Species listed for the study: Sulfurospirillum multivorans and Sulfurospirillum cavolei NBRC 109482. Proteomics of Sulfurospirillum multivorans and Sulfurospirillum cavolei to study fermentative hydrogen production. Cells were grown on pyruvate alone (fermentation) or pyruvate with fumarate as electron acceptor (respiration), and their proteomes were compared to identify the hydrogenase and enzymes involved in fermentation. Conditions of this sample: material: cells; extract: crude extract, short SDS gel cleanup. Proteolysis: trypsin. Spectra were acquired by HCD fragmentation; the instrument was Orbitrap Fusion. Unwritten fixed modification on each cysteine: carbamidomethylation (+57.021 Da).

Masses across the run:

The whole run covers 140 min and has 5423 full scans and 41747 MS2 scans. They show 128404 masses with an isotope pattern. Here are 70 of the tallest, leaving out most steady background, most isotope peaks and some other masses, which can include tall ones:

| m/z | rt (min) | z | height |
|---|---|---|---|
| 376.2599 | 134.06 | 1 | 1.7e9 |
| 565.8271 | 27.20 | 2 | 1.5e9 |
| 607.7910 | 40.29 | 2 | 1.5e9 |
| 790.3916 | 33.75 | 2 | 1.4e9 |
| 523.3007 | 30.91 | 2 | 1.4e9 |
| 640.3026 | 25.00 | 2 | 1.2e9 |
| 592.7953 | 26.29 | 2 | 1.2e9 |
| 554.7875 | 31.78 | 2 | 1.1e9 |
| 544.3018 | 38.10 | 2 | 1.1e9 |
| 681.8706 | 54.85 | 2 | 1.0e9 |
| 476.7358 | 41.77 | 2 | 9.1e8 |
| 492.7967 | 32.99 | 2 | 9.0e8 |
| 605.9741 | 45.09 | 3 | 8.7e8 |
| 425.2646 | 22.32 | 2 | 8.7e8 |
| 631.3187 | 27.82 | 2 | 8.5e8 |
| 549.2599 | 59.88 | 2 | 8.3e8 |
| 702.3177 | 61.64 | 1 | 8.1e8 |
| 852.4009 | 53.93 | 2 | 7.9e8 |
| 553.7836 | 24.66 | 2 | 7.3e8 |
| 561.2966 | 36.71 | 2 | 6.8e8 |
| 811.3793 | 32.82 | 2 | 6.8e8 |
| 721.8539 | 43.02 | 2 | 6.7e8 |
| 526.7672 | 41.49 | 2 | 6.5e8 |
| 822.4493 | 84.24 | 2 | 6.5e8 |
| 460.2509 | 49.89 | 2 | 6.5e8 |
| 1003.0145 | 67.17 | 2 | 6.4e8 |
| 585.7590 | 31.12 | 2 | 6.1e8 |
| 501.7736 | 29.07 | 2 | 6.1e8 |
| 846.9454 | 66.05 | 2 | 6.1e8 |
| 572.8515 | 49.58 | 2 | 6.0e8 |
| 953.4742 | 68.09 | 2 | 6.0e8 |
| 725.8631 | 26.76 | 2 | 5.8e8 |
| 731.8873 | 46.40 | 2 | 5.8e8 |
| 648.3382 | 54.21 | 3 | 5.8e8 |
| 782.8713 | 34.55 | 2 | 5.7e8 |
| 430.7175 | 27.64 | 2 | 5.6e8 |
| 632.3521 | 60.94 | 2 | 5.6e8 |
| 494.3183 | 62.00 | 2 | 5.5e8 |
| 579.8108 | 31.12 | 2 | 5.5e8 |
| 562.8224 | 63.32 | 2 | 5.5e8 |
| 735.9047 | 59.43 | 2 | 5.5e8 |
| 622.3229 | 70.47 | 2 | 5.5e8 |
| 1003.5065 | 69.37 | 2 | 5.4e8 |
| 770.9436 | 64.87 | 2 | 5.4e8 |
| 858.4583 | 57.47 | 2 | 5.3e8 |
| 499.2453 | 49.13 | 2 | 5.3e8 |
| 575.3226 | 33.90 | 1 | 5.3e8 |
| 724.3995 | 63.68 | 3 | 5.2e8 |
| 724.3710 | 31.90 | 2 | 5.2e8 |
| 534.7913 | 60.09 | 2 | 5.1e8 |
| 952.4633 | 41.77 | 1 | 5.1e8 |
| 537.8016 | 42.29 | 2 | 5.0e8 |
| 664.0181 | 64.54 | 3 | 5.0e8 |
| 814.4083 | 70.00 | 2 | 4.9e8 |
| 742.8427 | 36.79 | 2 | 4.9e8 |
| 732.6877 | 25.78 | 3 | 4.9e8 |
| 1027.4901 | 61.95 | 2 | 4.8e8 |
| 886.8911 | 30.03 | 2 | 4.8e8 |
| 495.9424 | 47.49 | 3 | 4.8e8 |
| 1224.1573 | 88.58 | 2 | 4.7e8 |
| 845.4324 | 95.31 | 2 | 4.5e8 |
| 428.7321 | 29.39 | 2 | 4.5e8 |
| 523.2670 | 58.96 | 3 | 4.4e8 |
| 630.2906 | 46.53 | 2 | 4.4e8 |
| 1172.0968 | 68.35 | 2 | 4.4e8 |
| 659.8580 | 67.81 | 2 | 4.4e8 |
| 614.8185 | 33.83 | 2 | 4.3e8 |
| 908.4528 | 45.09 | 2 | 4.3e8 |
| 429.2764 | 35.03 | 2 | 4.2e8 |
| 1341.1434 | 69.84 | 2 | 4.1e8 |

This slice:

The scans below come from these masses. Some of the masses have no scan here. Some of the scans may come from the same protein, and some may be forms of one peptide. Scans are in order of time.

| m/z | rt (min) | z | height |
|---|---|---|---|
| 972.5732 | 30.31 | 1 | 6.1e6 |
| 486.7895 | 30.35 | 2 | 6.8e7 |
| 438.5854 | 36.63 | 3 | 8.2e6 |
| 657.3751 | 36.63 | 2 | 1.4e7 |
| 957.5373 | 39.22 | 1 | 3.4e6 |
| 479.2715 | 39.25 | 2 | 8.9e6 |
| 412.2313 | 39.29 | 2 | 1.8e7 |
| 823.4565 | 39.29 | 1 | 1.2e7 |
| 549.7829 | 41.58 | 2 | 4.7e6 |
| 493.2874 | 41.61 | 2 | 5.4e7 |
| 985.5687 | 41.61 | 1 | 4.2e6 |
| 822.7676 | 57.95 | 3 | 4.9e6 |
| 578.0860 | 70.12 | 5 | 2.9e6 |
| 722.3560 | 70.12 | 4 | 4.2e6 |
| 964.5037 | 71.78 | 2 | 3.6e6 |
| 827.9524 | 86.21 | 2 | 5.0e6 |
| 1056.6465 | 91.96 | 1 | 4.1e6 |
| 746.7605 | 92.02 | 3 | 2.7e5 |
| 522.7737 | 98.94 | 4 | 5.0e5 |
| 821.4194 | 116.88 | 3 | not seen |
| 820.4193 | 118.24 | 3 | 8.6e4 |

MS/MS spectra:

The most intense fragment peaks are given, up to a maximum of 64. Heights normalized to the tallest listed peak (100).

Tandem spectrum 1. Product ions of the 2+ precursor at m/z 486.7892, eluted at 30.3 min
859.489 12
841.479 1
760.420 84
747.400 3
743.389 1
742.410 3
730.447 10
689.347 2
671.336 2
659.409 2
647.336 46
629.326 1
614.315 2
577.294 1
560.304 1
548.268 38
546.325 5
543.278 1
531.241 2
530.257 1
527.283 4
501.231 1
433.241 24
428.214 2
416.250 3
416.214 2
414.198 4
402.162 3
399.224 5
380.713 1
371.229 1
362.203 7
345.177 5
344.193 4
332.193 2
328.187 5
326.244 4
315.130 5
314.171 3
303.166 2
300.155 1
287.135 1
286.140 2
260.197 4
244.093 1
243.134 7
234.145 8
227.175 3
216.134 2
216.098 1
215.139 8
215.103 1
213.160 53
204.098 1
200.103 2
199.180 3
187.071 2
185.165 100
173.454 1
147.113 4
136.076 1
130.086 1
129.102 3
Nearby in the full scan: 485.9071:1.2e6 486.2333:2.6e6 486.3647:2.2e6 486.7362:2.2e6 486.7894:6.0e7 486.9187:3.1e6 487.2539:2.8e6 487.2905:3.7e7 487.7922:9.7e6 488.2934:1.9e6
What each peak is: y1 147.11, y2 234.15, y3 362.20, y4 433.24, y5 548.27, y6 647.34, y7 760.42, y7++ 380.71, y8 859.49, b2 213.16, b3 326.24, y1-H2O 129.10, y1-NH3 130.09, y2-H2O 216.13, y3-H2O 344.19, y3-NH3 345.18, y4-NH3 416.21, y5-H2O 530.26, y5-NH3 531.24, y6-H2O 629.33, y7-H2O 742.41, y7-NH3 743.39, y8-H2O 841.48, a2 185.17, int DA 187.07, int AQ 200.10, int VD 215.10, int QS 216.10, int VDA 286.14, int AQS 287.14, int DAQ 315.13, int IVD 328.19, int IVDA 399.22, int DAQS 402.16, int VDAQ 414.20
Likeliest peptide: LVIVDAQSK, firm, 99%
Source protein: Pyrrolo-quinoline quinone repeat domain-containing protein (SMUL_0761, A0AA86DZ35)

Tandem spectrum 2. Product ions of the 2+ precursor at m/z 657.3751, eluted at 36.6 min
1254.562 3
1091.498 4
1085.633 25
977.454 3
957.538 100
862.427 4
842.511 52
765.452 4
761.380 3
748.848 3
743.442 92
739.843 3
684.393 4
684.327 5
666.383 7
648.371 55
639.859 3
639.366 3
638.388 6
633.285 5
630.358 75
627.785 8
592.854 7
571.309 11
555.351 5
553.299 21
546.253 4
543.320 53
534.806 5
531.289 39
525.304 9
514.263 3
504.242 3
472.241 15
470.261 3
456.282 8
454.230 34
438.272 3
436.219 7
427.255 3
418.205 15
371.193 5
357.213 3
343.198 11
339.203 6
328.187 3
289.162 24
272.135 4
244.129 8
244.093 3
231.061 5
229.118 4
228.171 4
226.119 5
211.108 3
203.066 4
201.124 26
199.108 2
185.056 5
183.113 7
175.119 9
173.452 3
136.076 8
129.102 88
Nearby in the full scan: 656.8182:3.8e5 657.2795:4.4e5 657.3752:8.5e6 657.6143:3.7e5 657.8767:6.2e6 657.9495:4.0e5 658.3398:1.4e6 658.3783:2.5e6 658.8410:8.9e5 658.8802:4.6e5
What each peak is: y1 175.12, y2 289.16, y3 418.21, y4 531.29, y5 630.36, y6 743.44, y7 842.51, y8 957.54, y9 1085.63, y9++ 543.32, y10++ 592.85, b2 229.12, b3 357.21, b4 472.24, b5 571.31, b6 684.39, y2-NH3 272.14, y4-NH3 514.26, y9-NH3++ 534.81, b2-H2O 211.11, b3-H2O 339.20, b4-H2O 454.23, b5-H2O 553.30, b6-H2O 666.38, b7-H2O 765.45, a2 201.12, p-H2O++ 648.37, int VK 228.17, int EN 244.09, int KD 244.13, int DVI 328.19, int VKD 343.20, int DVIV 427.26, int KDVI 456.28
Likeliest peptide: EVKDVIVLENR, firm, 99%
Source protein: Pyrrolo-quinoline quinone repeat domain-containing protein (SMUL_0761, A0AA86DZ35)

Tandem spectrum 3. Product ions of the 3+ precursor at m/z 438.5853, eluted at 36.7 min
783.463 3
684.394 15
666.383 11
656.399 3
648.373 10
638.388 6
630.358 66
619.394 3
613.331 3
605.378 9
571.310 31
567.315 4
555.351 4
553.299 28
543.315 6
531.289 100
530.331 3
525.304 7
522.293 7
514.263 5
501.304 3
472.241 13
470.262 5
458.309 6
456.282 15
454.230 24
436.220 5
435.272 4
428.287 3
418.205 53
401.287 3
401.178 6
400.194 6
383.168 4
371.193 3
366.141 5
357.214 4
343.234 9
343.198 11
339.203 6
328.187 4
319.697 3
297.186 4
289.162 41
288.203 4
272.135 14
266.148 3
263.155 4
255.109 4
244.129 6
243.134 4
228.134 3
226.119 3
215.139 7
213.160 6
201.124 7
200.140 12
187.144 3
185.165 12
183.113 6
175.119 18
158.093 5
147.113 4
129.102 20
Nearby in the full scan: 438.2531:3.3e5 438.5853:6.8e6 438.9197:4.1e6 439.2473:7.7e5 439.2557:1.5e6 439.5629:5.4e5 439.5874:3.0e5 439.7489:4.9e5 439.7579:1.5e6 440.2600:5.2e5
The same neutral mass as scan 2, at another charge and at about the same time. Recurring here: scan 2's b5, b6, y1, y2, y3, y4, y5 and y9++.
What each peak is: y1 175.12, y2 289.16, y3 418.21, y4 531.29, y4++ 266.15, y5 630.36, y9++ 543.32, b3 357.21, b4 472.24, b5 571.31, b6 684.39, b7 783.46, y1-NH3 158.09, y2-NH3 272.14, y3-H2O 400.19, y3-NH3 401.18, y4-NH3 514.26, y5-NH3 613.33, b3-H2O 339.20, b4-H2O 454.23, b5-H2O 553.30, b6-H2O 666.38, a2 201.12, a6 656.40, int VI-CO 185.17, int VI 213.16, int LE-CO 215.14, int LE 243.13, int KD 244.13, int DVI 328.19, int VKD 343.20, int KDVI 456.28
Likeliest peptide: EVKDVIVLENR, firm, 99%
Source protein: Pyrrolo-quinoline quinone repeat domain-containing protein (SMUL_0761, A0AA86DZ35)

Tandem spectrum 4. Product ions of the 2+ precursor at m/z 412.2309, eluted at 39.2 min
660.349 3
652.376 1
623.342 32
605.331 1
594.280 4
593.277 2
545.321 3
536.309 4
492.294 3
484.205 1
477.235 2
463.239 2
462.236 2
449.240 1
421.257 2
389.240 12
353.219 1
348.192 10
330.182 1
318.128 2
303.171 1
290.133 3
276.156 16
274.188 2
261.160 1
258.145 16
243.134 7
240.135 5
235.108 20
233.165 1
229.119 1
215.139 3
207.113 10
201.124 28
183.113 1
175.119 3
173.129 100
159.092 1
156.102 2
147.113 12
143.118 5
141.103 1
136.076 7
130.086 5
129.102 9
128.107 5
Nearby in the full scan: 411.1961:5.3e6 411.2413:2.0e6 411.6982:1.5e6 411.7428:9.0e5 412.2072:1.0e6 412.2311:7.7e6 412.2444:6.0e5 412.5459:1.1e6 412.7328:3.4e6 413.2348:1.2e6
What each peak is: y1 147.11, y2 276.16, y3 389.24, y4 536.31, y5 623.34, b2 201.12, y1-H2O 129.10, y1-NH3 130.09, y2-H2O 258.15, y5-H2O 605.33, y5-H2O++ 303.17, b2-H2O 183.11, a2 173.13, int SF-CO 207.11, int LE-CO 215.14, int FL-CO 233.17, int SF 235.11, int LE 243.13, int FL 261.16, int ISF-H2O 330.18, int ISF 348.19, int SFLE 477.24
Likeliest peptide: SISFLEK, firm, 99%
Source protein: Pyrrolo-quinoline quinone repeat domain-containing protein (SMUL_0761, A0AA86DZ35)

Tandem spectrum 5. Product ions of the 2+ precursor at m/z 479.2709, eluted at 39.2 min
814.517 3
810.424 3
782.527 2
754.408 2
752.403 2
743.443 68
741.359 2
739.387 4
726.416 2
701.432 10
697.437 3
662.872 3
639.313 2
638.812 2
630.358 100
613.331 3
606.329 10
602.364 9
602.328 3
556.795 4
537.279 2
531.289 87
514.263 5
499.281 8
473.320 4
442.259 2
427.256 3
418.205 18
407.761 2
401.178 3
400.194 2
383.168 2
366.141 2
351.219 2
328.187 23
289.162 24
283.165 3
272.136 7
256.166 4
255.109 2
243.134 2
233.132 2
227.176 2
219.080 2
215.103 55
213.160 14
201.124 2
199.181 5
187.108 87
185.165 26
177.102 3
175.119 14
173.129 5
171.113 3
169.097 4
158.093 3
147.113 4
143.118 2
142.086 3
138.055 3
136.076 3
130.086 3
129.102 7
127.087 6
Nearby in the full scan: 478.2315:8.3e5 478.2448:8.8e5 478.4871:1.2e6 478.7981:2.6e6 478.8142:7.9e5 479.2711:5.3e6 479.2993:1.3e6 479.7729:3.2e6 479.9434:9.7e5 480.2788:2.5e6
Against scan 3, this peptide measures about 356.21 Da lighter. The peaks in common include that scan's y1, y2, y3, y4 and y5. Moved by the same mass: that scan's b5 to 215.10 (b2 here), b6 to 328.19 (b3 here), b7 to 427.26 (b4 here).
What each peak is: y1 175.12, y2 289.16, y3 418.21, y4 531.29, y5 630.36, y6 743.44, b2 215.10, b3 328.19, b4 427.26, y1-NH3 158.09, y2-NH3 272.14, y3-H2O 400.19, y3-NH3 401.18, y4-NH3 514.26, y5-NH3 613.33, y6-NH3 726.42, a2 187.11, int VI-CO 185.17, int VI 213.16, int LE 243.13
Likeliest peptide: DVIVLENR, firm, 99%
Source protein: Pyrrolo-quinoline quinone repeat domain-containing protein (SMUL_0761, A0AA86DZ35)

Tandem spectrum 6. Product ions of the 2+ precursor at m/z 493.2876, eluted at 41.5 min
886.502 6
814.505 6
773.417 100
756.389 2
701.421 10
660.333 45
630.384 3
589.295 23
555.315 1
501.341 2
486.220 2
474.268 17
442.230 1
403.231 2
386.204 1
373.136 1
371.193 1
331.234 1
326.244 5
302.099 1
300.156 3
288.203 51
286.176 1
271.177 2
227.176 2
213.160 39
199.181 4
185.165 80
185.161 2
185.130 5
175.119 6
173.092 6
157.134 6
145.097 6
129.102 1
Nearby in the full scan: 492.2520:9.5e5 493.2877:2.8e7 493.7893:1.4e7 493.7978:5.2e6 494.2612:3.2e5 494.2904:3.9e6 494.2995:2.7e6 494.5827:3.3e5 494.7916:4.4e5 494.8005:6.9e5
What each peak is: y1 175.12, y2 288.20, y3 403.23, y4 474.27, y5 589.30, y6 660.33, y7 773.42, y8 886.50, b2 213.16, b3 326.24, y2-NH3 271.18, y3-NH3 386.20, y7-NH3 756.39, a2 185.17, int LA-CO 157.13, int LA 185.13, int IL-CO 199.18, int IL 227.18, int LAD 300.16, int DAD 302.10, int LADA 371.19, int ADAD 373.14
Likeliest peptide: VILADADLR, firm, 99%
Source protein: Pyrrolo-quinoline quinone repeat domain-containing protein (SMUL_0761, A0AA86DZ35)

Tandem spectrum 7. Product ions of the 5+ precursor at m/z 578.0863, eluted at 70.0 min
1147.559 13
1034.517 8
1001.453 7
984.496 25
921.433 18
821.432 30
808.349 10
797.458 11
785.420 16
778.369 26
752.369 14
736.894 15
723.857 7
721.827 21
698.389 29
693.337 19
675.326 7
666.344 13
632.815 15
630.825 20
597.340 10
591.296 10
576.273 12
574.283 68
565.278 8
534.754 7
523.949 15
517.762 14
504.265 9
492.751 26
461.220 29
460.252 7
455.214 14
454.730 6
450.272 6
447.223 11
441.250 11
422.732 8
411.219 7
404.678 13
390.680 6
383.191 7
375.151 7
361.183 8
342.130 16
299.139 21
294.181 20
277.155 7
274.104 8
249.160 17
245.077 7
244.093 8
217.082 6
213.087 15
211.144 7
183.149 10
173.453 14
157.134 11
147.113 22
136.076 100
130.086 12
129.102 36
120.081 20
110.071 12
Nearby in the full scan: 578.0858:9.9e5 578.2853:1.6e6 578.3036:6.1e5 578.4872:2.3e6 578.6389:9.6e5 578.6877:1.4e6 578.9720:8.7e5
What each peak is: y1 147.11, y2 294.18, y3 441.25, y5 693.34, y6 821.43, y6++ 411.22, y7 984.50, y7++ 492.75, y8 1147.56, y8++ 574.28, y8+++ 383.19, y9++ 630.83, y10++ 666.34, y11++ 723.86, y12++ 752.37, b2 211.14, b4 455.21, b8 921.43, b8++ 461.22, b9 1034.52, b9++ 517.76, b10++ 591.30, b14++ 778.37, y1-H2O 129.10, y1-NH3 130.09, y2-NH3 277.16, y5-H2O 675.33, y8-H2O++ 565.28, b11-H2O++ 632.82, a2 183.15, int PD 213.09, int ES 217.08, int GDA 244.09, int DE 245.08, int TGD 274.10, int PDE 342.13, int TTGD 375.15, Imm-H 110.07, Imm-F 120.08, Imm-Y 136.08
Likeliest peptide: LPDEIESHIFTTGDALYYKDHFFK, firm, 99%
Source protein: Pyrrolo-quinoline quinone repeat domain-containing protein (SMUL_0761, A0AA86DZ35)

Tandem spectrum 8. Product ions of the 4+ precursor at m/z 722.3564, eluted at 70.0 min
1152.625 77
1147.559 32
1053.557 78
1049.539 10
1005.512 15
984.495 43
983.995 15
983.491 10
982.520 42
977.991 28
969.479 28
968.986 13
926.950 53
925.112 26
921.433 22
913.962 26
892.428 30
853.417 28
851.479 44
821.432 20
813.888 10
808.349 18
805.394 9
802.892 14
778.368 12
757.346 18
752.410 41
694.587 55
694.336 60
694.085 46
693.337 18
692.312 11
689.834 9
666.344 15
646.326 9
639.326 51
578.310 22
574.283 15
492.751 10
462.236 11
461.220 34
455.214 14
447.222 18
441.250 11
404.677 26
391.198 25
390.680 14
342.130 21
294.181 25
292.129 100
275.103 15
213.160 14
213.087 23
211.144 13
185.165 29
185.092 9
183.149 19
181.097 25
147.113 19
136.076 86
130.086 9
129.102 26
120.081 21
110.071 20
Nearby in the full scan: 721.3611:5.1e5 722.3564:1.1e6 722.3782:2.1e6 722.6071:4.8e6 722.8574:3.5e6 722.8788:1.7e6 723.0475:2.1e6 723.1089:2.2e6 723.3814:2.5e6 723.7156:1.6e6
Same neutral mass as scan 7, in a different charge state and at about the same time. Shared peaks include that scan's y3, y5, y6, y7, y7++, y8, y8++ and y10++.
What each peak is: y1 147.11, y2 294.18, y3 441.25, y4 578.31, y5 693.34, y6 821.43, y7 984.50, y7++ 492.75, y8 1147.56, y8++ 574.28, y10++ 666.34, y13++ 802.89, y14++ 853.42, y15++ 926.95, y16++ 983.49, y23+++ 925.11, y23++++ 694.09, b2 211.14, b4 455.21, b8 921.43, b8++ 461.22, b14++ 778.37, b15++ 813.89, y1-H2O 129.10, y1-NH3 130.09, a2 183.15, int PDE 342.13, Imm-H 110.07, Imm-F 120.08, Imm-Y 136.08, y23++++ isotope 694.34, y23++++ 2nd isotope 694.59, y16++ isotope 984.00
Likeliest peptide: LPDEIESHIFTTGDALYYKDHFFK, firm, 99%
Source protein: Pyrrolo-quinoline quinone repeat domain-containing protein (SMUL_0761, A0AA86DZ35)

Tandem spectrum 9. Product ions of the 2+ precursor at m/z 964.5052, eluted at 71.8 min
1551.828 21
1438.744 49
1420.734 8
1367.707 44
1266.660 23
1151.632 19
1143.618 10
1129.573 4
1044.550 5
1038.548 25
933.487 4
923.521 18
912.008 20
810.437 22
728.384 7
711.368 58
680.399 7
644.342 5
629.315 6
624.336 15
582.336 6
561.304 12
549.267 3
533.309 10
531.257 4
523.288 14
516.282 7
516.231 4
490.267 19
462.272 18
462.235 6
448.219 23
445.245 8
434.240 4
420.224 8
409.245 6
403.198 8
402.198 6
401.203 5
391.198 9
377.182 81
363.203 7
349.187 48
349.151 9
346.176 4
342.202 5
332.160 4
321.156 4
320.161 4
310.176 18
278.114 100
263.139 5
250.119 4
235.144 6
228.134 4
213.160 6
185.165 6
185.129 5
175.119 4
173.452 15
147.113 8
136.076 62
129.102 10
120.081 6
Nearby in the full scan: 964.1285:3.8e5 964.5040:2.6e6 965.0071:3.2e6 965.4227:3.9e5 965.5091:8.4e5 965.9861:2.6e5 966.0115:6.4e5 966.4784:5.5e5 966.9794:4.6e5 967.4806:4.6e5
What each peak is: y1 147.11, y2 310.18, y3 409.25, y4 523.29, y5 624.34, y6 711.37, y7 810.44, y8 923.52, y9 1038.55, y10 1151.63, y11 1266.66, y12 1367.71, y13 1438.74, y14 1551.83, b3 278.11, b4 377.18, b5 490.27, b6 561.30, y1-H2O 129.10, y13-H2O 1420.73, b7-H2O 644.34, a3 250.12, a4 349.19, a5 462.27, a6 533.31, int IA 185.13, int VI-CO 185.17, int VI 213.16, int YV-CO 235.14, int YV 263.14, int GYV 320.16, int LDL 342.20, int IATD 401.20, int VSTN 402.20, Imm-Y 136.08
Likeliest peptide: GGYVIATDLDLVSTNVYK, firm, 99%
Source protein: Pyrrolo-quinoline quinone repeat domain-containing protein (SMUL_0761, A0AA86DZ35)

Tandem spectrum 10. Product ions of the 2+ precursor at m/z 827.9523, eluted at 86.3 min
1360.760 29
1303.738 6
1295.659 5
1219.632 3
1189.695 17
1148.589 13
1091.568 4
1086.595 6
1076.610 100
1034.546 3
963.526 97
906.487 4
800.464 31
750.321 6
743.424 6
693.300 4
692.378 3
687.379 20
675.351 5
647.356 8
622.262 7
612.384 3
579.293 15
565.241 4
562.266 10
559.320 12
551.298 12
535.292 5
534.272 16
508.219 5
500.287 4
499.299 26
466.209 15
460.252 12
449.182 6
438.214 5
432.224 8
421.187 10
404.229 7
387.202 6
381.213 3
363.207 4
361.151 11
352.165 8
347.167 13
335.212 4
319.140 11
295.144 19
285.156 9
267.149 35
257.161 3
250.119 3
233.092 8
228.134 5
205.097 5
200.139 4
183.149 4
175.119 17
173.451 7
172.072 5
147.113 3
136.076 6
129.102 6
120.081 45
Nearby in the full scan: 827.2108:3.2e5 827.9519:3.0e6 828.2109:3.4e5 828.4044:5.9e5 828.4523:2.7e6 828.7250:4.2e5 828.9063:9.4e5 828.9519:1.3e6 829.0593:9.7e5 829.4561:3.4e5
What each peak is: y1 175.12, y3 347.17, y4 460.25, y5 559.32, y6 687.38, y7 800.46, y8 963.53, y9 1076.61, y10 1189.70, y11 1303.74, y12 1360.76, b2 295.14, b3 352.17, b4 466.21, b5 579.29, b6 692.38, b4-NH3 449.18, b5-NH3 562.27, b6-NH3 675.35, a2 267.15, a4 438.21, a5 551.30, int GN 172.07, int NI-CO 200.14, int FG 205.10, int NI 228.13, int GNI 285.16, int FGN 319.14, int FGNI 432.22, Imm-F 120.08, Imm-Y 136.08
Likeliest peptide: FFGNIIYLQVLGDR, firm, 99%
Source protein: Pyrrolo-quinoline quinone repeat domain-containing protein (SMUL_0761, A0AA86DZ35)

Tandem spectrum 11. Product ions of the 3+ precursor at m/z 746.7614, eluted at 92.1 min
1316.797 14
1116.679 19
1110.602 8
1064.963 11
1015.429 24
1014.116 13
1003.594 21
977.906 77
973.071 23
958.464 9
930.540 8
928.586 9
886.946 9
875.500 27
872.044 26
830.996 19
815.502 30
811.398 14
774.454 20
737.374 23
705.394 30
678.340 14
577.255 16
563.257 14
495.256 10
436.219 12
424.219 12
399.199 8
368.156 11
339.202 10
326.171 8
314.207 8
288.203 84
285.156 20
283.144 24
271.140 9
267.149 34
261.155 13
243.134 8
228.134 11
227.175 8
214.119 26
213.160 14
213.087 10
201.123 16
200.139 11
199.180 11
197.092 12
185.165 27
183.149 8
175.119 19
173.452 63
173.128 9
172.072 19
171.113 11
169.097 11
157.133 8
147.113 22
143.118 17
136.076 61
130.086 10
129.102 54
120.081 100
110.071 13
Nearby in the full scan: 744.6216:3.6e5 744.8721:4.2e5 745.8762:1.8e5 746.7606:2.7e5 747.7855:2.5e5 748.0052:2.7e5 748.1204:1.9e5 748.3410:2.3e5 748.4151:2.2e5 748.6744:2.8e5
What each peak is: y1 147.11, y9 930.54, b15++ 875.50, y1-H2O 129.10, y1-NH3 130.09, a2 267.15, Imm-F 120.08, Imm-Y 136.08
Likeliest peptide: FFGNIIYLQVLGDRLVAATK, tentative, 50%; or something else, tentative, 50%
Source protein: Pyrrolo-quinoline quinone repeat domain-containing protein (SMUL_0761, A0AA86DZ35), if the peptide is right

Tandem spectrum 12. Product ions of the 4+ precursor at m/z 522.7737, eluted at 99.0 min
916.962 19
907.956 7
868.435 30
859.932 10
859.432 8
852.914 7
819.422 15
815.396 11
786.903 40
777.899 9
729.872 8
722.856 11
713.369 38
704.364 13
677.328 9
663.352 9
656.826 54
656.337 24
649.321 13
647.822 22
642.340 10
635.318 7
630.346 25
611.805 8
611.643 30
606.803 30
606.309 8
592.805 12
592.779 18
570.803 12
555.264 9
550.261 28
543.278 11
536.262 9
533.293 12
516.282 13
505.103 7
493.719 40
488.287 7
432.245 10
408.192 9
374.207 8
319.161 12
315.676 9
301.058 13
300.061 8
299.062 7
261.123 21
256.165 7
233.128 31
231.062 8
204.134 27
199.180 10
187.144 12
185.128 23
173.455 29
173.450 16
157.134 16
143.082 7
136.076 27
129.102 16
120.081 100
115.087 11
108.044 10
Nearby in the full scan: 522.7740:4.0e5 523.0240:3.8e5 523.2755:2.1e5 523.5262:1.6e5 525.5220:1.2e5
What each peak is: nothing assigned
Likeliest peptide: none found

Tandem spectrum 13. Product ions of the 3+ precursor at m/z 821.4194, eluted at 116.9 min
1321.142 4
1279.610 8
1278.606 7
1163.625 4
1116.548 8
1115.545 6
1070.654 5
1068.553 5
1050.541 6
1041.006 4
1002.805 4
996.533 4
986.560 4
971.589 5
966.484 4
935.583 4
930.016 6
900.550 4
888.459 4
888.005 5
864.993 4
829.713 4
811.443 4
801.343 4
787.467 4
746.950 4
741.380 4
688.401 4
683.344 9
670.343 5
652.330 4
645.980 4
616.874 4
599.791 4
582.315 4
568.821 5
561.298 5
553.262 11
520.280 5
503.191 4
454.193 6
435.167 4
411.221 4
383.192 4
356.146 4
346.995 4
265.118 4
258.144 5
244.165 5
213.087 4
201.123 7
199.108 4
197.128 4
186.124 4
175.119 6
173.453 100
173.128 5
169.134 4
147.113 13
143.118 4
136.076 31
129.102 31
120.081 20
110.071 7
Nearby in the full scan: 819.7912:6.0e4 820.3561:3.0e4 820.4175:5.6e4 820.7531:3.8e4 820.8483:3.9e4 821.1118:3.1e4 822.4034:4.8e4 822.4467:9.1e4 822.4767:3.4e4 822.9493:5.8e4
What each peak is: y1 147.11, y4 520.28, y5 683.34, y9 1115.55, y10 1278.61, b10 1068.55, y1-H2O 129.10, y2-H2O 258.14, b7-H2O++ 411.22, b10-H2O 1050.54, b11-H2O 1163.63, b11-H2O++ 582.32, Imm-F 120.08, Imm-Y 136.08, y9 isotope 1116.55, y10 isotope 1279.61
Likeliest peptide: KFPFATFAGTIYGDFIYMIEK isolated at M+3, good, 90%
Source protein: Pyrrolo-quinoline quinone repeat domain-containing protein (SMUL_0761, A0AA86DZ35)

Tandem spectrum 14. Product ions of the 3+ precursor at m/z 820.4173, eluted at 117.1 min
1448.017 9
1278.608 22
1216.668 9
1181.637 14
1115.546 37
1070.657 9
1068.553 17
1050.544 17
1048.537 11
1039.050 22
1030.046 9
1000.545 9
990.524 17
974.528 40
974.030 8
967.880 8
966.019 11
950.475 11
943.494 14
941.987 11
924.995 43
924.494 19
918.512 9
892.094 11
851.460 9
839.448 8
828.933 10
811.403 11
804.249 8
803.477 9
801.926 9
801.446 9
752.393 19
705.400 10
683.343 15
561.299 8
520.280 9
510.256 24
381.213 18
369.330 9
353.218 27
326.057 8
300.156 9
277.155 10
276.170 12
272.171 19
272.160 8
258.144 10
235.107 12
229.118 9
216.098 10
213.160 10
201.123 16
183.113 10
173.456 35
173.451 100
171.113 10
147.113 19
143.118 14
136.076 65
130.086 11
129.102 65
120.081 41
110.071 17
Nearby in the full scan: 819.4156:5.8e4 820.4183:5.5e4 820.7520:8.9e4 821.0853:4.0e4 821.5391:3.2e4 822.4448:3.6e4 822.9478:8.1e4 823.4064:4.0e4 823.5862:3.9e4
What each peak is: y1 147.11, y4 520.28, y5 683.34, y7 943.49, y9 1115.55, y10 1278.61, b2 276.17, b7 839.45, b10 1068.55, b11 1181.64, y1-H2O 129.10, y1-NH3 130.09, y2-H2O 258.14, b9-NH3 950.48, b10-H2O 1050.54, int GTI 272.16, Imm-F 120.08, Imm-Y 136.08
Likeliest peptide: KFPFATFAGTIYGDFIYMIEK, good, 90%
Source protein: Pyrrolo-quinoline quinone repeat domain-containing protein (SMUL_0761, A0AA86DZ35)

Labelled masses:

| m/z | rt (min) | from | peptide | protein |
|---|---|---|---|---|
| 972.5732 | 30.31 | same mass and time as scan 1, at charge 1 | LVIVDAQSK | Pyrrolo-quinoline quinone repeat domain-containing protein (A0AA86DZ35) |
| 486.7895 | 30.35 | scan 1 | LVIVDAQSK | Pyrrolo-quinoline quinone repeat domain-containing protein (A0AA86DZ35) |
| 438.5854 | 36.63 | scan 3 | EVKDVIVLENR | Pyrrolo-quinoline quinone repeat domain-containing protein (A0AA86DZ35) |
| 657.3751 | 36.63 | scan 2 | EVKDVIVLENR | Pyrrolo-quinoline quinone repeat domain-containing protein (A0AA86DZ35) |
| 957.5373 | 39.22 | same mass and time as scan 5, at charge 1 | DVIVLENR | Pyrrolo-quinoline quinone repeat domain-containing protein (A0AA86DZ35) |
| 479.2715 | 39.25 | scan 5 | DVIVLENR | Pyrrolo-quinoline quinone repeat domain-containing protein (A0AA86DZ35) |
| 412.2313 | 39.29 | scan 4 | SISFLEK | Pyrrolo-quinoline quinone repeat domain-containing protein (A0AA86DZ35) |
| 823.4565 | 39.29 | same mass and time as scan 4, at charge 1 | SISFLEK | Pyrrolo-quinoline quinone repeat domain-containing protein (A0AA86DZ35) |
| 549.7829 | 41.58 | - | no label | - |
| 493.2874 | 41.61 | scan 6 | VILADADLR | Pyrrolo-quinoline quinone repeat domain-containing protein (A0AA86DZ35) |
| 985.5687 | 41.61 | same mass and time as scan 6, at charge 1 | VILADADLR | Pyrrolo-quinoline quinone repeat domain-containing protein (A0AA86DZ35) |
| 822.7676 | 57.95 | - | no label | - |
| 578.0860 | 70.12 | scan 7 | LPDEIESHIFTTGDALYYKDHFFK | Pyrrolo-quinoline quinone repeat domain-containing protein (A0AA86DZ35) |
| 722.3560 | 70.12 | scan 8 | LPDEIESHIFTTGDALYYKDHFFK | Pyrrolo-quinoline quinone repeat domain-containing protein (A0AA86DZ35) |
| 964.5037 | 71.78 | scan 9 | GGYVIATDLDLVSTNVYK | Pyrrolo-quinoline quinone repeat domain-containing protein (A0AA86DZ35) |
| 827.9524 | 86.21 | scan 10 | FFGNIIYLQVLGDR | Pyrrolo-quinoline quinone repeat domain-containing protein (A0AA86DZ35) |
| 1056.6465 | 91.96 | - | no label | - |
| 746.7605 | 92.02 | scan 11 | FFGNIIYLQVLGDRLVAATK (uncertain) | Pyrrolo-quinoline quinone repeat domain-containing protein (A0AA86DZ35), if the peptide is right |
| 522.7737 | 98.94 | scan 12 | no label | - |
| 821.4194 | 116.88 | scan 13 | KFPFATFAGTIYGDFIYMIEK isolated at M+3 | Pyrrolo-quinoline quinone repeat domain-containing protein (A0AA86DZ35) |
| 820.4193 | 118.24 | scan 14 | KFPFATFAGTIYGDFIYMIEK | Pyrrolo-quinoline quinone repeat domain-containing protein (A0AA86DZ35) |

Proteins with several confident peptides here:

- Scans 1, 2, 3, 4, 5, 6, 7, 8, 9, 10, 13 and 14: 9 peptides of Pyrrolo-quinoline quinone repeat domain-containing protein (SMUL_0761, A0AA86DZ35). These scans cover residues 178-186, 199-212, 228-245, 255-263 and 269-331 of its 336 residues. Scan 11 may belong here too.